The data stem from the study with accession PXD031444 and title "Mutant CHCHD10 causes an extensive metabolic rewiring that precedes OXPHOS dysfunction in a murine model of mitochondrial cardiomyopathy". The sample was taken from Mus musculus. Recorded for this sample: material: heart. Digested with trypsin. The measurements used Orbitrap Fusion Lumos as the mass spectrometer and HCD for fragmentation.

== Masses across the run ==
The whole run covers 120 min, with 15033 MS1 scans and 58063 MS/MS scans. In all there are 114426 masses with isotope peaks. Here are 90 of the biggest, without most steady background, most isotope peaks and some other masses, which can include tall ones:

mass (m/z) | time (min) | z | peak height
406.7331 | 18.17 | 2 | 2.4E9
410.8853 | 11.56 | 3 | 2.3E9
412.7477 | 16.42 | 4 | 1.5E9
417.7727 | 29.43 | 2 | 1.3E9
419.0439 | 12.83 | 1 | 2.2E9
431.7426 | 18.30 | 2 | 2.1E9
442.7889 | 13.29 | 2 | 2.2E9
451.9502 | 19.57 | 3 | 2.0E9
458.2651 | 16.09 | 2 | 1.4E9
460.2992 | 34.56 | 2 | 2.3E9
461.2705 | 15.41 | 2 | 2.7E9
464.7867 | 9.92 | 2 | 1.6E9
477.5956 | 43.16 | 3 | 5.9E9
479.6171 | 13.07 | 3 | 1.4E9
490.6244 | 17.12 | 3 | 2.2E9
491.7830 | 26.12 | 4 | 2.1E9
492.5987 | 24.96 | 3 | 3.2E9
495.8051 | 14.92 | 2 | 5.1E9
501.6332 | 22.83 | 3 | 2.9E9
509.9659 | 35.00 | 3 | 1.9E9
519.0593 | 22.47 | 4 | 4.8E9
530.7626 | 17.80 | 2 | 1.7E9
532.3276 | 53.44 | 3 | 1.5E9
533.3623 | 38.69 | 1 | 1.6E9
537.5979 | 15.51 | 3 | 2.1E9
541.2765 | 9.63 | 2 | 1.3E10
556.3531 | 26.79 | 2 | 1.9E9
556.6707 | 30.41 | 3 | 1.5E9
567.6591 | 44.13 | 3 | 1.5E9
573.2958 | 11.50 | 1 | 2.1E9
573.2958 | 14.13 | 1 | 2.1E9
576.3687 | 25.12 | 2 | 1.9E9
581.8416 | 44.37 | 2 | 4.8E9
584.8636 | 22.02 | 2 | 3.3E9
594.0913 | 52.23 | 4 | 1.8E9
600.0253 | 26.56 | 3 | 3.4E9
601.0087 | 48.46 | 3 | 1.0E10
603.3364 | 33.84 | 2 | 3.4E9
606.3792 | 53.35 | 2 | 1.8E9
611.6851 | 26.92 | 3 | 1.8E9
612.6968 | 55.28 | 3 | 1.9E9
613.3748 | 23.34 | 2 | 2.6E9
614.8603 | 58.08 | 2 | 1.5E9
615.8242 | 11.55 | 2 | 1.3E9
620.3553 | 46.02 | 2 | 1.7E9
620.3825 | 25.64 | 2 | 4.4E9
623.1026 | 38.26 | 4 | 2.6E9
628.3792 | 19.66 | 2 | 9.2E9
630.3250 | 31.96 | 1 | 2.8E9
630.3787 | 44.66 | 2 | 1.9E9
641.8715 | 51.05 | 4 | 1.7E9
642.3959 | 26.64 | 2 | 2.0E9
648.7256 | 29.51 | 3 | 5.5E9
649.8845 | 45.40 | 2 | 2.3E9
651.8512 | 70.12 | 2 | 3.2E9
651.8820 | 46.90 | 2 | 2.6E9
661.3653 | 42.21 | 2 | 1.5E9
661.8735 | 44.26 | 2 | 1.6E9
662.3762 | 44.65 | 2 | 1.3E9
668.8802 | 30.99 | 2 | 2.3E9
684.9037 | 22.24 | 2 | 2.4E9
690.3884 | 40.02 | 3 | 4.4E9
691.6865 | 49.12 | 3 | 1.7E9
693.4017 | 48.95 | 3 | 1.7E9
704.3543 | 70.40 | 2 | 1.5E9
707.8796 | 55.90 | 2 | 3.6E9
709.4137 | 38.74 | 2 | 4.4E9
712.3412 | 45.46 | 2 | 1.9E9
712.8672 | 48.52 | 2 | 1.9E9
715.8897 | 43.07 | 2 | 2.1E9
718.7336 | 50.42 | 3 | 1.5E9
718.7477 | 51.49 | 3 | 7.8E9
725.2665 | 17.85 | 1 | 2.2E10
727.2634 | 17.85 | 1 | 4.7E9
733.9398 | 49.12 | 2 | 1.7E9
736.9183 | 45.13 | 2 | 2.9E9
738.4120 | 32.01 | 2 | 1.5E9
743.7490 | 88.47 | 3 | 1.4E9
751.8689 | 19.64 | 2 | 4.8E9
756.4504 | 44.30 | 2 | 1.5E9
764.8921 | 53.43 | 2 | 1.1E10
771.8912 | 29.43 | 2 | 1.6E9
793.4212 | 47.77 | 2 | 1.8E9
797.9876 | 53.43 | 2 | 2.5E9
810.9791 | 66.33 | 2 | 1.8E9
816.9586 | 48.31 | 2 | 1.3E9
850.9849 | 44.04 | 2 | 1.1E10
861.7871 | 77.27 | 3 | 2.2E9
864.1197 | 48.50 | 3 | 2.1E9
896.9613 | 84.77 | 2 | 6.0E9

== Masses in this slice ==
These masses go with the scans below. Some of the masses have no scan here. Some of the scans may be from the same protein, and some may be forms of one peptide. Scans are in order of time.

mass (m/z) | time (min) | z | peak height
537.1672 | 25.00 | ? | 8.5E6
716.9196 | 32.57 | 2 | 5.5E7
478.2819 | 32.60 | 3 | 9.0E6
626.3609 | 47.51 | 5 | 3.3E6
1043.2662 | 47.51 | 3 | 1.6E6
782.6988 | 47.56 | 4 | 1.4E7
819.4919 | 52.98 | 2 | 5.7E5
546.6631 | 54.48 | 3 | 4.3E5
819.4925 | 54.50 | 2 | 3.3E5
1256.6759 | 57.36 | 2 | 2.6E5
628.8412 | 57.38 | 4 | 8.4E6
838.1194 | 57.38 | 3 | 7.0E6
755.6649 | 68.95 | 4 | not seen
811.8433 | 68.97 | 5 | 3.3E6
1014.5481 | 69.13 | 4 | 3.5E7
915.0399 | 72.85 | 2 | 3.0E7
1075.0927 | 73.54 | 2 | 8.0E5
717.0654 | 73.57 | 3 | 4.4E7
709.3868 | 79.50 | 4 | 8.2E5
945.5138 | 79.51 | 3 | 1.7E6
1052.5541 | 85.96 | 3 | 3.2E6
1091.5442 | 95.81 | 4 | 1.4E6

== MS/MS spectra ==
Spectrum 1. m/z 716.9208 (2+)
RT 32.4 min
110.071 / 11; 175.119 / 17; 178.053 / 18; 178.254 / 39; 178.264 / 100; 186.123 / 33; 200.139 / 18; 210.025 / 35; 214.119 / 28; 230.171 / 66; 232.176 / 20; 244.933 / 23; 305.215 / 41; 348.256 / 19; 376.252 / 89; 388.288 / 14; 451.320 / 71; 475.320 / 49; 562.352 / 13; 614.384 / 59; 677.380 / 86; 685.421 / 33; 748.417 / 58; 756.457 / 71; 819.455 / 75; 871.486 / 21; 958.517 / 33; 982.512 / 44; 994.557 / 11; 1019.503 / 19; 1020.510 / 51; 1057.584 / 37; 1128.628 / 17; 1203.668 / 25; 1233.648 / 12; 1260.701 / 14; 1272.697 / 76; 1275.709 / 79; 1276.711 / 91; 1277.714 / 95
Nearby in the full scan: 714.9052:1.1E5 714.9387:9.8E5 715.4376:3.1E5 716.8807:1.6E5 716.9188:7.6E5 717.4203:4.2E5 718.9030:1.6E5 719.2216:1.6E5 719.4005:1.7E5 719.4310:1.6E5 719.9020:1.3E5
Fragment matches:
mz,ion
451.320,y1 +K[TMTpro]
614.384,y2 +Y
685.421,y3 +A
756.457,y4 +A
871.486,y5 +D
958.517,y6 +S
1057.584,y7 +V
376.252,b1 +[TMTpro]-A
475.320,b2 +V
562.352,b3 +S
677.380,b4 +D
748.417,b5 +A
819.455,b6 +A
982.512,b7 +Y
348.256,a1
305.215,intact tag
Best candidate: [TMTpro]-AVSDAAYK[TMTpro] (0.99)

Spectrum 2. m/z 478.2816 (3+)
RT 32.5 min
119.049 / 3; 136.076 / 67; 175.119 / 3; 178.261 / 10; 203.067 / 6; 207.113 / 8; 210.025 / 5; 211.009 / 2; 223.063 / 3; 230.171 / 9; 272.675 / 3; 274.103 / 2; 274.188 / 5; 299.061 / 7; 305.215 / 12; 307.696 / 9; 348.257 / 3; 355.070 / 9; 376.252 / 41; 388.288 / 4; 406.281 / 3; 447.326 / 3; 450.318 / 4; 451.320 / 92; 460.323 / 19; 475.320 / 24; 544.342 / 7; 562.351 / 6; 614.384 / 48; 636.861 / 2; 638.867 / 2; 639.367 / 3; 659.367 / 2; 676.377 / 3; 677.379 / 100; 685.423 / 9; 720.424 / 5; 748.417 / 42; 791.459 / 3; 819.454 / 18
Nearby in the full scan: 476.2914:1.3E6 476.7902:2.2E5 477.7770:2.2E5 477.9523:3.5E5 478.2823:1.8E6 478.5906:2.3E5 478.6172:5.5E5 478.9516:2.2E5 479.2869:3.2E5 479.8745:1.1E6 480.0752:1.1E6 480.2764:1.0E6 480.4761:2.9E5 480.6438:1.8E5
Same neutral mass as scan 1, in a different charge state and at about the same time. Shared peaks include scan 1's b2, b3, b4, b5, b6, y1, y2 and y3.
Fragment matches:
mz,ion
451.320,y1 +K[TMTpro]
614.384,y2 +Y
307.696,y2^2+
685.423,y3 +A
376.252,b1 +[TMTpro]-A
475.320,b2 +V
562.351,b3 +S
677.379,b4 +D
748.417,b5 +A
819.454,b6 +A
544.342,b3-H2O
659.367,b4-H2O
348.257,a1
447.326,a2
720.424,a5
791.459,a6
203.067,int SD
274.103,int SDA
136.076,imm(Y)
305.215,intact tag
Best candidate: [TMTpro]-AVSDAAYK[TMTpro] (0.99)

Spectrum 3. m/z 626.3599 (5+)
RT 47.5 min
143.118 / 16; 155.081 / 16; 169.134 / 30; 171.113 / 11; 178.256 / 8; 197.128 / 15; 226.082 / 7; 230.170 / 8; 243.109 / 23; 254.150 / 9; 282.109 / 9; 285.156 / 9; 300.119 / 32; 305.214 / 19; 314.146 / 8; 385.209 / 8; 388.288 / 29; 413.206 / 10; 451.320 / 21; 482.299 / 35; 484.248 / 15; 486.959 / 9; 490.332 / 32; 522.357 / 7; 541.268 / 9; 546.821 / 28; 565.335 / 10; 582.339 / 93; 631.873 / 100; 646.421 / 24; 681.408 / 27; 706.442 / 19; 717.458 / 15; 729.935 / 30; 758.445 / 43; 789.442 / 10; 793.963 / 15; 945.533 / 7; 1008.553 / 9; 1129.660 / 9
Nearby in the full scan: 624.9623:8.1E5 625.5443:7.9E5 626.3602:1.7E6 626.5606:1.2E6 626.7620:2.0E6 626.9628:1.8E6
Fragment matches:
mz,ion
451.320,y1 +K[TMTpro]
706.442,y4 +PGT
482.299,y6^2+ +TR
546.821,y7^2+ +E
582.339,y8^2+ +A
631.873,y9^2+ +V
681.408,y10^2+ +V
729.935,y11^2+ +P
486.959,y11^3+
758.445,y12^2+ +G
793.963,y13^2+ +A
171.113,b2 +AV
285.156,b3 +N
484.248,b5 +QA
541.268,b6 +G
1129.660,b9 +VGK[TMTpro]
565.335,b9^2+
143.118,a2
155.081,int GP
169.134,int PV-CO
197.128,int PV
243.109,int NQ
254.150,int GPV
282.109,int PSD-H2O
300.119,int PSD
314.146,int NQA
413.206,int PSDL
490.332,int GK[TMTpro]
646.421,int GVGK[TMTpro]
305.214,intact tag
Best candidate: AVNQAGVGK[TMTpro]PSDLAGPVVAETRPGTK[TMTpro] (0.99)

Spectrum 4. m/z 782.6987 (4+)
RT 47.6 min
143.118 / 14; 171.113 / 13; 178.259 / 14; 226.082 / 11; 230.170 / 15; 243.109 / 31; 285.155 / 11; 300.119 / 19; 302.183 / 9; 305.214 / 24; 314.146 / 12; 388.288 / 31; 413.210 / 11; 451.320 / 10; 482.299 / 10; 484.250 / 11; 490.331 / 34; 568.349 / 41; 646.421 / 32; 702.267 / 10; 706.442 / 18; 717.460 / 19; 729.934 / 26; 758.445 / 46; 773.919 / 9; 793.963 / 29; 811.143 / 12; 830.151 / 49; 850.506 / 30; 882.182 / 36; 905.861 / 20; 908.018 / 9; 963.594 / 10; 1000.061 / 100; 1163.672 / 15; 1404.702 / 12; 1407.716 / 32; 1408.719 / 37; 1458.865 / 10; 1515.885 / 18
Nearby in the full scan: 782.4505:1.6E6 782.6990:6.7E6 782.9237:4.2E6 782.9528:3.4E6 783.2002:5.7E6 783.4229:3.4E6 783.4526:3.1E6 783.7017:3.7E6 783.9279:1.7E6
The same neutral mass as scan 3, in a different charge state and at about the same time. Shared peaks include scan 3's b3, b5, y1, y4, y6^2+, y11^2+, y12^2+ and y13^2+.
Fragment matches:
mz,ion
451.320,y1 +K[TMTpro]
706.442,y4 +PGT
963.594,y6 +TR
482.299,y6^2+
1163.672,y8 +AE
1458.865,y11 +PVV
729.934,y11^2+
1515.885,y12 +G
758.445,y12^2+
793.963,y13^2+ +A
850.506,y14^2+ +L
908.018,y15^2+ +D
1000.061,y17^2+ +PS
811.143,y18^3+ +K[TMTpro]
830.151,y19^3+ +G
882.182,y21^3+ +GV
905.861,y22^3+ +A
171.113,b2 +AV
285.155,b3 +N
413.210,b4 +Q
484.250,b5 +A
143.118,a2
243.109,int NQ
300.119,int PSD
314.146,int NQA
490.331,int GK[TMTpro]
646.421,int GVGK[TMTpro]
305.214,intact tag
Best candidate: AVNQAGVGK[TMTpro]PSDLAGPVVAETRPGTK[TMTpro] (0.99)

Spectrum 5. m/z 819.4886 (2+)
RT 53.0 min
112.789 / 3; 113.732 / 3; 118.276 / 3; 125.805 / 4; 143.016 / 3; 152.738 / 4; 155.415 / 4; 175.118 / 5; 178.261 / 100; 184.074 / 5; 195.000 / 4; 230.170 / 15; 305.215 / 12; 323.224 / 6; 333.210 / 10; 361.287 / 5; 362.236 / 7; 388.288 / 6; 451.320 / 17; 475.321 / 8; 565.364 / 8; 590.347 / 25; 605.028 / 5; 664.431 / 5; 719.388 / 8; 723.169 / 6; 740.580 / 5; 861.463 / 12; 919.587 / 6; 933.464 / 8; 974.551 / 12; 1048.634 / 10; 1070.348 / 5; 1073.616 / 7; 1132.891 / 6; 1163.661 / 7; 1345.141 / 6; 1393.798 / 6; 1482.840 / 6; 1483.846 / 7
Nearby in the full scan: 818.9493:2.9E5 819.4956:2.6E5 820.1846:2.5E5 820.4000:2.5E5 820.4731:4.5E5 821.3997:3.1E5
Fragment matches:
mz,ion
451.320,y1 +K[TMTpro]
565.364,y2 +N
664.431,y3 +V
919.587,y6 +AAI
1048.634,y7 +E
1163.661,y8 +N[Deamidated]
362.236,b1 +[TMTpro]-G
475.321,b2 +L
590.347,b3 +N[Deamidated]
719.388,b4 +E
861.463,b6 +AA
974.551,b7 +I
1073.616,b8 +V
305.215,intact tag
Best candidate: [TMTpro]-GLN[Deamidated]EAAIVNK[TMTpro] (0.99)

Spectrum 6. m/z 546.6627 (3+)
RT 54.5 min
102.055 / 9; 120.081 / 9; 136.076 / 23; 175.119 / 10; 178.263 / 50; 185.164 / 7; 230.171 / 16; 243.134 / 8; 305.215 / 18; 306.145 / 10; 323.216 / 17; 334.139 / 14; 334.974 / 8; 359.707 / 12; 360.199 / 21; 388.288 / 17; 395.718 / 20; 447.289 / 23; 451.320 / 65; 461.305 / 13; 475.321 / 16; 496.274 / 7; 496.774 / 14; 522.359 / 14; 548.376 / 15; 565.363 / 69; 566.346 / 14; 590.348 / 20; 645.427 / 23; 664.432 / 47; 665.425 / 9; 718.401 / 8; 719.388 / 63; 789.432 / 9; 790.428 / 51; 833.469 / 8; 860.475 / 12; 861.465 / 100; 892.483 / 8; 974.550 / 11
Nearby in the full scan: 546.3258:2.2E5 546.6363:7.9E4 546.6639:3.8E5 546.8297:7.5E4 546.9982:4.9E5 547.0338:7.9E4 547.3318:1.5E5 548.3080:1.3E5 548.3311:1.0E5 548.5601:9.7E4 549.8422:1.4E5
The same neutral mass as scan 5, in a different charge state. The peaks in common include scan 5's b2, b3, b4, b6, b7, y1, y2 and y3.
Fragment matches:
mz,ion
451.320,y1 +K[TMTpro]
565.363,y2 +N
664.432,y3 +V
475.321,b2 +[TMTpro]-GL
590.348,b3 +N[Deamidated]
719.388,b4 +E
790.428,b5 +A
861.465,b6 +A
974.550,b7 +I
833.469,a6
102.055,imm(E)
305.215,intact tag
Best candidate: [TMTpro]-GLN[Deamidated]EAAIVNK[TMTpro] (0.99)

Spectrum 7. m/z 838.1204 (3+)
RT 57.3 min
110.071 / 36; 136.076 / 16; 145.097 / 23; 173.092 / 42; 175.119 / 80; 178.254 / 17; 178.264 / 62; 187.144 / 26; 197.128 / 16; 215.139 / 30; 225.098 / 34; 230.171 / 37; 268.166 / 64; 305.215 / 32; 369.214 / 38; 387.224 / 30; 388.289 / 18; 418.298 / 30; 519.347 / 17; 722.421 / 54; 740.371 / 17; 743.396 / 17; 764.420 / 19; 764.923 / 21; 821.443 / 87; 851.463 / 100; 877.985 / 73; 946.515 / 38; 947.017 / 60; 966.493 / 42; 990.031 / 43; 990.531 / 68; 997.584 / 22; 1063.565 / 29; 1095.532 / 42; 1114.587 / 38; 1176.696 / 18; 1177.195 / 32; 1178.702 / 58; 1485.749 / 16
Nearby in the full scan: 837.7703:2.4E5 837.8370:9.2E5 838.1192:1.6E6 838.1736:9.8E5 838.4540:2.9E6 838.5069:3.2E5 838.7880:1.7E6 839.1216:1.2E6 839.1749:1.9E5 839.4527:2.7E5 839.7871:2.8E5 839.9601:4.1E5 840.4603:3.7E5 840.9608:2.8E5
Fragment matches:
mz,ion
175.119,y1 +R
722.421,y6
851.463,y7 +E
966.493,y8 +D
1095.532,y9 +E
764.420,y10^2+ +K[TMTpro]
821.443,y11^2+ +N
877.985,y12^2+ +L
946.515,y13^2+ +H
990.031,y14^2+ +S
1063.565,y15^2+ +F
173.092,b2 +AT
387.224,b4 +LT
268.166,b3-H2O
369.214,b4-H2O
740.371,b7-H2O
764.923,b11-H2O^2+
145.097,a2
187.144,int TL-CO
197.128,int TL-H2O
215.139,int TL
225.098,int SH
110.071,imm(H)
136.076,imm(Y)
305.215,intact tag
947.017,y13^2+ 13C
990.531,y14^2+ 13C
Best candidate: ATLTFSHLNK[TMTpro]EDEGLYTIR (0.99)

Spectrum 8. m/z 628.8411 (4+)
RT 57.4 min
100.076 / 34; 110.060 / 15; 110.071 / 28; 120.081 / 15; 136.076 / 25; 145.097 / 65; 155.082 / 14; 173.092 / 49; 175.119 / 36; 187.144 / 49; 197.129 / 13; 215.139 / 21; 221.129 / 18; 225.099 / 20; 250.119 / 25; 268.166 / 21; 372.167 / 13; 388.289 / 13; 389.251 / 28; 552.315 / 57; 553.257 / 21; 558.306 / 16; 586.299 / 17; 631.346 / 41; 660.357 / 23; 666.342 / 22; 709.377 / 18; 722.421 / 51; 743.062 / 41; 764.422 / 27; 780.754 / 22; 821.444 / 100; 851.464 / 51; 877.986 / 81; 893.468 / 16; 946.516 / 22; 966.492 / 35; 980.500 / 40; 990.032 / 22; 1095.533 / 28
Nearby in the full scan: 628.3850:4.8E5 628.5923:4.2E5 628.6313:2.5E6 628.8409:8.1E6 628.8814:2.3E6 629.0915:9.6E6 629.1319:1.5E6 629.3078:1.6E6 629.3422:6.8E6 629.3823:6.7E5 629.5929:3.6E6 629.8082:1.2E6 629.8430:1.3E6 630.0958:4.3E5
The same neutral mass as scan 7, at another charge and at about the same time. Recurring here: that scan's y7, y8, y9, y10^2+, y11^2+, y12^2+, y13^2+ and y14^2+.
Fragment matches:
mz,ion
175.119,y1 +R
389.251,y3 +TI
552.315,y4 +Y
722.421,y6 +GL
851.464,y7 +E
966.492,y8 +D
1095.533,y9 +E
764.422,y10^2+ +K[TMTpro]
821.444,y11^2+ +N
877.986,y12^2+ +L
946.516,y13^2+ +H
631.346,y13^3+
990.032,y14^2+ +S
660.357,y14^3+
709.377,y15^3+ +F
743.062,y16^3+ +T
780.754,y17^3+ +L
173.092,b2 +AT
155.082,b2-H2O
268.166,b3-H2O
145.097,a2
187.144,int TL-CO
197.129,int TL-H2O
215.139,int TL
225.099,int SH
372.167,int FSH
110.071,imm(H)
120.081,imm(F)
136.076,imm(Y)
Best candidate: ATLTFSHLNK[TMTpro]EDEGLYTIR (0.99)

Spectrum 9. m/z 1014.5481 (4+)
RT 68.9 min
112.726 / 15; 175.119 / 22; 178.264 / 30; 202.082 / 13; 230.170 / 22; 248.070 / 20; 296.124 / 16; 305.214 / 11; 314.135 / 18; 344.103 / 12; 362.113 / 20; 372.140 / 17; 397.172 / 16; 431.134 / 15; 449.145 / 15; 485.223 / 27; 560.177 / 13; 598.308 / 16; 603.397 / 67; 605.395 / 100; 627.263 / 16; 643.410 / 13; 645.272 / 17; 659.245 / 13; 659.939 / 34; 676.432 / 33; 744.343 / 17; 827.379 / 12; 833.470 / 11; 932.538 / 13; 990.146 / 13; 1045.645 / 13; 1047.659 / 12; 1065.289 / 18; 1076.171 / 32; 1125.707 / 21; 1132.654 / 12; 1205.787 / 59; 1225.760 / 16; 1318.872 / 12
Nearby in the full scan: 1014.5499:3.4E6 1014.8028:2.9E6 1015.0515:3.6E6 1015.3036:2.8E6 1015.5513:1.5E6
Fragment matches:
mz,ion
605.395,y3 +PGK[TMTpro]
676.432,y4 +A
1205.787,y6 +PK[TMTpro]
603.397,y6^2+
1318.872,y7 +I
659.939,y7^2+
990.146,y10^2+ +K[TMTpro]LD
1047.659,y11^2+ +D
1076.171,y12^2+ +G
1125.707,y13^2+ +V
1225.760,y15^2+ +TV
1065.289,y22^3+
248.070,b2 +C[Carbamidomethyl]S
362.113,b3 +N
449.145,b4 +S
344.103,b3-H2O
431.134,b4-H2O
560.177,b6-NH3
659.245,b7-NH3
202.082,int SN
296.124,int EPS-H2O
314.135,int EPS
645.272,int PSETTE
305.214,intact tag
Best candidate: C[Carbamidomethyl]SNSAGVGEPSETTEVTVVGDK[TMTpro]LDIPK[TMTpro]APGK[TMTpro] (0.90)

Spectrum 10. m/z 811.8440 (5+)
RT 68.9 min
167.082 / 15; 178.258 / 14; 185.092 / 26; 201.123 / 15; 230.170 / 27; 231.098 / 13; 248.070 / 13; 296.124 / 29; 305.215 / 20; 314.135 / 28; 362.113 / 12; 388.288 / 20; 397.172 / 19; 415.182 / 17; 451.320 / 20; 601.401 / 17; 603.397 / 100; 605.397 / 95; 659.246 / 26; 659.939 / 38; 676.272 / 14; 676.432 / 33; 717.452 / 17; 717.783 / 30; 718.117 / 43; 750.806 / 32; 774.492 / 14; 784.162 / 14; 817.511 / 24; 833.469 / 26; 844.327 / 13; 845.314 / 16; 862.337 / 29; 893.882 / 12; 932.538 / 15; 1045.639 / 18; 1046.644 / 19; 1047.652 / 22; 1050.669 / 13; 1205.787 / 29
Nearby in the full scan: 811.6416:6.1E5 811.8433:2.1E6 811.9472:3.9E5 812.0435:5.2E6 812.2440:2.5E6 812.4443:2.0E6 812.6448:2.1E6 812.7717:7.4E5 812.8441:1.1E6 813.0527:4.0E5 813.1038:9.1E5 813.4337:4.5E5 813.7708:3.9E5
Same neutral mass as scan 9, in a different charge state and at about the same time. The peaks in common include scan 9's b2, b3, y3, y4, y6, y6^2+, y7^2+ and y11^2+.
Fragment matches:
mz,ion
451.320,y1 +K[TMTpro]
605.397,y3 +PG
676.432,y4 +A
1205.787,y6 +PK[TMTpro]
603.397,y6^2+
659.939,y7^2+ +I
717.452,y8^2+ +D
1047.652,y11^2+ +DK[TMTpro]L
717.783,y12^3+ +G
750.806,y13^3+ +V
817.511,y15^3+ +TV
248.070,b2 +C[Carbamidomethyl]S
362.113,b3 +N
676.272,b7
862.337,b9 +GE
659.246,b7-NH3
844.327,b9-H2O
845.314,b9-NH3
167.082,int PS-H2O
185.092,int PS
201.123,int VT
231.098,int ET
296.124,int EPS-H2O
314.135,int EPS
415.182,int PSET
601.401,int PK[TMTpro]A
305.215,intact tag
718.117,y12^3+ 13C
Best candidate: C[Carbamidomethyl]SNSAGVGEPSETTEVTVVGDK[TMTpro]LDIPK[TMTpro]APGK[TMTpro] (0.90)

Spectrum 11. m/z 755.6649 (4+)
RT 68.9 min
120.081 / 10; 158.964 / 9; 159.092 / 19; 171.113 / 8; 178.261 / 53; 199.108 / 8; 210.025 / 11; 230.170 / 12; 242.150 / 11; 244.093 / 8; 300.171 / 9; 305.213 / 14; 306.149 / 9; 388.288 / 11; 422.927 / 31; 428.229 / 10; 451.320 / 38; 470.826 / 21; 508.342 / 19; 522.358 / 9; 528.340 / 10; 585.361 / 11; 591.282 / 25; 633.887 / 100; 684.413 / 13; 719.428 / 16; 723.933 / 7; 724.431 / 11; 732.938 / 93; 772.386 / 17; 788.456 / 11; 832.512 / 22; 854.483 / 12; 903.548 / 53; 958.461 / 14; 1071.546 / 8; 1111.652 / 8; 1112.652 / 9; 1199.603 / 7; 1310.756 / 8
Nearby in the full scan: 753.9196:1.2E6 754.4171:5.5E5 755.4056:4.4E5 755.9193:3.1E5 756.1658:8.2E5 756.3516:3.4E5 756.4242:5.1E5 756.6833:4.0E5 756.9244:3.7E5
Fragment matches:
mz,ion
451.320,y1 +K[TMTpro]
508.342,y2 +G
470.826,y3^2+ +K[TMTpro]
528.340,y4^2+ +D
585.361,y5^2+ +N
633.887,y6^2+ +P
422.927,y6^3+
684.413,y7^2+ +T
732.938,y8^2+ +P
854.483,y10^2+ +NE
772.386,b8
958.461,b9 +W
1071.546,b10 +L
1199.603,b11 +Q
723.933,y8-H2O^2+
724.431,y8-NH3^2+
788.456,y9-H2O^2+
171.113,int PT-CO
199.108,int PT
242.150,int QI
244.093,int NE
300.171,int IW
428.229,int QIW
159.092,imm(W)
305.213,intact tag
Best candidate: SGVTGEQIWLQINEPTPNDK[TMTpro]GK[TMTpro] (0.99)

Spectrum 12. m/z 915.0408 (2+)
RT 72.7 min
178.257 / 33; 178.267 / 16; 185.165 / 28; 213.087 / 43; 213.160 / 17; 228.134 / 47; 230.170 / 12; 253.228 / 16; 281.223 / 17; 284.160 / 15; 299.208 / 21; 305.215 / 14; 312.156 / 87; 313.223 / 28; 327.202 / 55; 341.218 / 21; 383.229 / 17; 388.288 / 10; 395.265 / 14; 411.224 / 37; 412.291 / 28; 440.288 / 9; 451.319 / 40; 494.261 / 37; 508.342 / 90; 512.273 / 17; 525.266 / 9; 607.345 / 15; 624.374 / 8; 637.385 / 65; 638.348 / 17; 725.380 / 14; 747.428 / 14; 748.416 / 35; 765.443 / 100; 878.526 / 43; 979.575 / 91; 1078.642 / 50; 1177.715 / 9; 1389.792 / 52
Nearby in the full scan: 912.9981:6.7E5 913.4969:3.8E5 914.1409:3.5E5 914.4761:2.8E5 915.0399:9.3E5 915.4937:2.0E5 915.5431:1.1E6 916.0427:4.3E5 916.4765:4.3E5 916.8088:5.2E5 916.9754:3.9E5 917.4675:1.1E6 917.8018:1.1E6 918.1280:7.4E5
Fragment matches:
mz,ion
451.319,y1 +K[TMTpro]
508.342,y2 +G
637.385,y3 +E
765.443,y4 +Q
878.526,y5 +I
979.575,y6 +T
1078.642,y7 +V
1177.715,y8 +V
1389.792,y10 +PD
213.160,b2 +VL
327.202,b4 +GG
440.288,b5 +L
747.428,y4-H2O
748.416,y4-NH3
185.165,a2
299.208,a4
412.291,a5
213.087,int PD
228.134,int LGG
312.156,int PDV
341.218,int LGGL
411.224,int PDVV
512.273,int PDVVT
305.215,intact tag
Best candidate: VLGGLPDVVTIQEGK[TMTpro] (0.99)

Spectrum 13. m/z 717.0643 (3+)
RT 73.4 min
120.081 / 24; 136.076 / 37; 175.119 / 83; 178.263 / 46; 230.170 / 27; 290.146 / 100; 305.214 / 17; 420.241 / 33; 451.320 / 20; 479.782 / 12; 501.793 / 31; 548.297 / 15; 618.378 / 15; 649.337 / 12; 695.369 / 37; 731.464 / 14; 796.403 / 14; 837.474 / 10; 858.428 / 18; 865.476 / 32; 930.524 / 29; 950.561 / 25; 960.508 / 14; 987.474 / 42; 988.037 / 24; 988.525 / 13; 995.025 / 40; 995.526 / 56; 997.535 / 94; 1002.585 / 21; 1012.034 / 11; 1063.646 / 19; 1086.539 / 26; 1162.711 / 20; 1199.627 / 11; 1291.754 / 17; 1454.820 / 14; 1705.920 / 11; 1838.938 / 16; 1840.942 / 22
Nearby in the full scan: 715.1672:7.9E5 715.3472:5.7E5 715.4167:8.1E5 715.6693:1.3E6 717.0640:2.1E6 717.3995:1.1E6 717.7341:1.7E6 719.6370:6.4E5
Fragment matches:
mz,ion
175.119,y1 +R
290.146,y2 +D
837.474,y4 +K[TMTpro]D
950.561,y5 +L
1063.646,y6 +I
1162.711,y7 +V
1291.754,y8 +E
1454.820,y9 +Y
865.476,y12^2+ +AGF
420.241,b1 +[TMTpro]-D
548.297,b3 +AG
695.369,b4 +F
858.428,b5 +Y
987.474,b6 +E
1086.539,b7 +V
1199.627,b8 +I
930.524,b11^2+ +LK[TMTpro]D
988.037,b12^2+ +D
120.081,imm(F)
136.076,imm(Y)
305.214,intact tag
Best candidate: [TMTpro]-DAGFYEVILK[TMTpro]DDR (0.99)

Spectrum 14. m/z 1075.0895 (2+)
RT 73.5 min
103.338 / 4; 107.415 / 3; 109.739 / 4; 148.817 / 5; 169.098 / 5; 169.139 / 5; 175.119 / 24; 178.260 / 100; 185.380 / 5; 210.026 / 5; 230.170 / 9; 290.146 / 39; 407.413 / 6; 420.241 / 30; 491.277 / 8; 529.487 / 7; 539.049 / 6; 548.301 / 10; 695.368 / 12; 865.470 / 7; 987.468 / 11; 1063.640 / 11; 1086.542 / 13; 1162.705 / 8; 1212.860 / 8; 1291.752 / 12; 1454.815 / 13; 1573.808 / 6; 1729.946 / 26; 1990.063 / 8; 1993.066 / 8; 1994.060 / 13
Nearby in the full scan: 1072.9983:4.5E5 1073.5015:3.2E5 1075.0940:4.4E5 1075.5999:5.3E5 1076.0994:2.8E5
The same neutral mass as scan 13, in a different charge state and at about the same time. The peaks in common include that scan's b7, y1, y2, y6, y7, y8, y9 and y12^2+.
Fragment matches:
mz,ion
175.119,y1 +R
290.146,y2 +D
1063.640,y6
1162.705,y7 +V
1291.752,y8 +E
1454.815,y9 +Y
1729.946,y12 +AGF
865.470,y12^2+
420.241,b1 +[TMTpro]-D
491.277,b2 +A
548.301,b3 +G
695.368,b4 +F
987.468,b6 +YE
1086.542,b7 +V
Best candidate: [TMTpro]-DAGFYEVILK[TMTpro]DDR (0.99)

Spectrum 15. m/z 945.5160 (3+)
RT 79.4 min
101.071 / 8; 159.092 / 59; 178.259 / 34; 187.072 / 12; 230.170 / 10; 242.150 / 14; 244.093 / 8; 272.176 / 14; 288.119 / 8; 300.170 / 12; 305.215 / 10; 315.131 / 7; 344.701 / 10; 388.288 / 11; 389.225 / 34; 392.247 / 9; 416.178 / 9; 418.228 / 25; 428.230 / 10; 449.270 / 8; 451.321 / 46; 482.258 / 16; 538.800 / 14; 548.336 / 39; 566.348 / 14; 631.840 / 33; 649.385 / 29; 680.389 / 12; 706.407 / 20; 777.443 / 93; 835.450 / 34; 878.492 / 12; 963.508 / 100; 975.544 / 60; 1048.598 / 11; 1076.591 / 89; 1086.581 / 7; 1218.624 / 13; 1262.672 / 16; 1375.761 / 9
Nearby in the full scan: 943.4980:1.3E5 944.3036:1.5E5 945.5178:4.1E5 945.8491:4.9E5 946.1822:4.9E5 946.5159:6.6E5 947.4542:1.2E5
Fragment matches:
mz,ion
451.321,y1 +K[TMTpro]
566.348,y2 +D
680.389,y3 +N
777.443,y4 +P
389.225,y4^2+
878.492,y5 +T
975.544,y6 +P
1218.624,y8 +NE
392.247,b1 +[TMTpro]-S
449.270,b2 +G
548.336,b3 +V
649.385,b4 +T
706.407,b5 +G
835.450,b6 +E
963.508,b7 +Q
1076.591,b8 +I
1262.672,b9 +W
1375.761,b10 +L
1086.581,y7-H2O
1048.598,a8
187.072,int GE
242.150,int QI
244.093,int NE
272.176,int IW-CO
288.119,int TGE
300.170,int IW
315.131,int GEQ
416.178,int TGEQ
428.230,int QIW
101.071,imm(Q)
159.092,imm(W)
305.215,intact tag
Best candidate: [TMTpro]-SGVTGEQIWLQINEPTPNDK[TMTpro] (0.99)

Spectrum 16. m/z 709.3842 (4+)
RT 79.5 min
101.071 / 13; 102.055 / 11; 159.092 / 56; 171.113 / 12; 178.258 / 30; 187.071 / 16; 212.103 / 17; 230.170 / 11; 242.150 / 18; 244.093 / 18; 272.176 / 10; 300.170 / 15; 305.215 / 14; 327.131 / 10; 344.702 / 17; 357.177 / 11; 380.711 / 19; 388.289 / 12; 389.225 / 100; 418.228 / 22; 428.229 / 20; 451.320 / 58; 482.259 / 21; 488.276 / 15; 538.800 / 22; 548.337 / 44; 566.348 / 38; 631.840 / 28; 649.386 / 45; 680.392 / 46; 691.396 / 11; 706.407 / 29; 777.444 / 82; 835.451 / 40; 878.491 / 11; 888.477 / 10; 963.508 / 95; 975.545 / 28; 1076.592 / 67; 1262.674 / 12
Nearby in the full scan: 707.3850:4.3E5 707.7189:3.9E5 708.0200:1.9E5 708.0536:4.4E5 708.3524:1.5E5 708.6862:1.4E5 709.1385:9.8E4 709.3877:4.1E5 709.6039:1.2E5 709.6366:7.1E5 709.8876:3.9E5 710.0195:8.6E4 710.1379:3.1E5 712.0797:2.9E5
Same neutral mass as scan 15, at another charge and at about the same time. Recurring here: that scan's b9, y1, y2, y3, y4, y4^2+, y5 and y6.
Fragment matches:
mz,ion
451.320,y1 +K[TMTpro]
566.348,y2 +D
680.392,y3 +N
777.444,y4 +P
389.225,y4^2+
878.491,y5 +T
975.545,y6 +P
488.276,y6^2+
548.337,b3 +[TMTpro]-SGV
649.386,b4 +T
706.407,b5 +G
835.451,b6 +E
963.508,b7 +Q
1076.592,b8 +I
1262.674,b9 +W
380.711,y4-NH3^2+
187.071,int GE
212.103,int PN
242.150,int QI
244.093,int NE
272.176,int IW-CO
300.170,int IW
327.131,int PND
357.177,int INE
428.229,int QIW
101.071,imm(Q)
102.055,imm(E)
159.092,imm(W)
305.215,intact tag
Best candidate: [TMTpro]-SGVTGEQIWLQINEPTPNDK[TMTpro] (0.99)

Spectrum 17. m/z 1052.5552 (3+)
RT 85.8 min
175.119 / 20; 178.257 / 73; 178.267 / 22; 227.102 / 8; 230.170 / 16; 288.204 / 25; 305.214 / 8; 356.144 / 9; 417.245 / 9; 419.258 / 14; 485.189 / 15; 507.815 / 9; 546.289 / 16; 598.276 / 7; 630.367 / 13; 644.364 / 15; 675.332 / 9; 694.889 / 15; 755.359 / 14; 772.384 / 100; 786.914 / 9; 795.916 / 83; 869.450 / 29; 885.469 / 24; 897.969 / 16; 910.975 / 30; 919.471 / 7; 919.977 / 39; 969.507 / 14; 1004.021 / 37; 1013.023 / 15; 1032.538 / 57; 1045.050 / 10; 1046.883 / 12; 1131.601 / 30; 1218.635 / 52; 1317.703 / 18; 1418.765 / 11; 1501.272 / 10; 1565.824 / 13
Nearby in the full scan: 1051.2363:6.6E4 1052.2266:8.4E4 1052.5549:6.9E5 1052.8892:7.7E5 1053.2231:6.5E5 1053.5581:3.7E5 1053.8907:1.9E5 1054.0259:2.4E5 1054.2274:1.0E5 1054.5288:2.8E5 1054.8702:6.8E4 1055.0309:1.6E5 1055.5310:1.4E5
Fragment matches:
mz,ion
175.119,y1 +R
288.204,y2 +L
417.245,y3 +E
546.289,y4 +E
675.332,y5 +E
772.384,y6 +P
885.469,y7 +I
1032.538,y8 +F
1131.601,y9 +V
1218.635,y10 +S
1317.703,y11 +V
1418.765,y12 +T
1565.824,y13 +F
419.258,b1 +[TMTpro]-N
507.815,b3^2+ +K[TMTpro]Y
644.364,b6^2+ +GSE
694.889,b7^2+ +T
795.916,b9^2+ +SD
869.450,b10^2+ +F
919.977,b11^2+ +T
969.507,b12^2+ +V
1013.023,b13^2+ +S
755.359,y6-NH3
786.914,b9-H2O^2+
910.975,b11-H2O^2+
1004.021,b13-H2O^2+
1046.883,prec-NH3^3+
227.102,int PE
356.144,int PEE
485.189,int PEEE
598.276,int PEEEL
305.214,intact tag
Best candidate: [TMTpro]-NK[TMTpro]YGSETSDFTVSVFIPEEELR (0.99)

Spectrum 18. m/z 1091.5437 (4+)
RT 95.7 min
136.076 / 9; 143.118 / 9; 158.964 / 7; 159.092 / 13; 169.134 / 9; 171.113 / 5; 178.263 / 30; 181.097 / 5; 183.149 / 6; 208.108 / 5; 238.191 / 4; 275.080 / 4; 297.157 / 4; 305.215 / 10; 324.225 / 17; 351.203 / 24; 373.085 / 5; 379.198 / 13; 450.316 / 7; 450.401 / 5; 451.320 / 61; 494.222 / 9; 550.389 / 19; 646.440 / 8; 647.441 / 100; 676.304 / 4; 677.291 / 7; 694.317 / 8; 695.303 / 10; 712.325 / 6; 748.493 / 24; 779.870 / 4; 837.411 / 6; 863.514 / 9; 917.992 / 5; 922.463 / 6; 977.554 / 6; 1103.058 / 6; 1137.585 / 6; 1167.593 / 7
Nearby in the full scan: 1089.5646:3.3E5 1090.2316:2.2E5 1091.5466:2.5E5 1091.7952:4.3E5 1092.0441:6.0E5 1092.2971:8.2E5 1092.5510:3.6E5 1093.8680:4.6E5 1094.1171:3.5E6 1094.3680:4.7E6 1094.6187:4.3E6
Fragment matches:
mz,ion
451.320,y1 +K[TMTpro]
550.389,y2 +V
647.441,y3 +P
324.225,y3^2+
748.493,y4 +T
863.514,y5 +D
977.554,y6 +N
1137.585,y7 +C[Carbamidomethyl]
297.157,b3 +QPA
712.325,b8
922.463,b10 +PI
208.108,b2-H2O
379.198,b4-NH3
494.222,b5-NH3
694.317,b8-H2O
695.303,b8-NH3
1103.058,b18-H2O^2+
1167.593,b19-H2O^2+
143.118,int AV-CO
171.113,int AV
275.080,int C[Carbamidomethyl]N
837.411,int DK[TMTpro]C[Carbamidomethyl]E
136.076,imm(Y)
159.092,imm(W)
305.215,intact tag
Best candidate: QPAVDGGSPILGYFIDK[TMTpro]C[Carbamidomethyl]EVGTDTWSQC[Carbamidomethyl]NDTPVK[TMTpro] (0.90)

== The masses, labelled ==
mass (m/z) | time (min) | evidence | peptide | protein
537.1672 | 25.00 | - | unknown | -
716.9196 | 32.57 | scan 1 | [TMTpro]-AVSDAAYK[TMTpro] | Myom1
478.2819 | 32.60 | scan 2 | [TMTpro]-AVSDAAYK[TMTpro] | Myom1
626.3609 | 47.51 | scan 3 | AVNQAGVGK[TMTpro]PSDLAGPVVAETRPGTK[TMTpro] | Myom1
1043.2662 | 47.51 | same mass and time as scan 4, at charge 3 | AVNQAGVGK[TMTpro]PSDLAGPVVAETRPGTK[TMTpro] | Myom1
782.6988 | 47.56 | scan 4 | AVNQAGVGK[TMTpro]PSDLAGPVVAETRPGTK[TMTpro] | Myom1
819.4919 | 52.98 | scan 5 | [TMTpro]-GLN[Deamidated]EAAIVNK[TMTpro] | Myom1
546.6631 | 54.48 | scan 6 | [TMTpro]-GLN[Deamidated]EAAIVNK[TMTpro] | Myom1
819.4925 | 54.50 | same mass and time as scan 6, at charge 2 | [TMTpro]-GLN[Deamidated]EAAIVNK[TMTpro] | Myom1
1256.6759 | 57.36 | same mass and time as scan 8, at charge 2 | ATLTFSHLNK[TMTpro]EDEGLYTIR | Myom1
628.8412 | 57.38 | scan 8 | ATLTFSHLNK[TMTpro]EDEGLYTIR | Myom1
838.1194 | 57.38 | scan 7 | ATLTFSHLNK[TMTpro]EDEGLYTIR | Myom1
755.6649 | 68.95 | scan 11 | SGVTGEQIWLQINEPTPNDK[TMTpro]GK[TMTpro] | Myom1
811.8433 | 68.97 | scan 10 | C[Carbamidomethyl]SNSAGVGEPSETTEVTVVGDK[TMTpro]LDIPK[TMTpro]APGK[TMTpro] | Myom1
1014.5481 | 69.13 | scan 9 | C[Carbamidomethyl]SNSAGVGEPSETTEVTVVGDK[TMTpro]LDIPK[TMTpro]APGK[TMTpro] | Myom1
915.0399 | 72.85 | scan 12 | VLGGLPDVVTIQEGK[TMTpro] | Myom1
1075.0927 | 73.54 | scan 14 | [TMTpro]-DAGFYEVILK[TMTpro]DDR | Myom1
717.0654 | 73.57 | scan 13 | [TMTpro]-DAGFYEVILK[TMTpro]DDR | Myom1
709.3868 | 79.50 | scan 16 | [TMTpro]-SGVTGEQIWLQINEPTPNDK[TMTpro] | Myom1
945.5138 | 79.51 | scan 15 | [TMTpro]-SGVTGEQIWLQINEPTPNDK[TMTpro] | Myom1
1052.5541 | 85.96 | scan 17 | [TMTpro]-NK[TMTpro]YGSETSDFTVSVFIPEEELR | Myom1
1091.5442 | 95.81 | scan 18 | QPAVDGGSPILGYFIDK[TMTpro]C[Carbamidomethyl]EVGTDTWSQC[Carbamidomethyl]NDTPVK[TMTpro] | Myom1

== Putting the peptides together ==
- Scans 1, 2, 3, 4, 5, 6, 7, 8, 9, 10, 11, 12, 13, 14, 15, 16, 17 and 18: 11 peptides of Myomesin-1 (Myom1, Q62234). These scans cover residues 445-463, 512-545, 694-724, 972-979, 1071-1080, 1099-1124, 1404-1416, 1489-1510, 1556-1570 and 1632-1653 of its 1667 residues.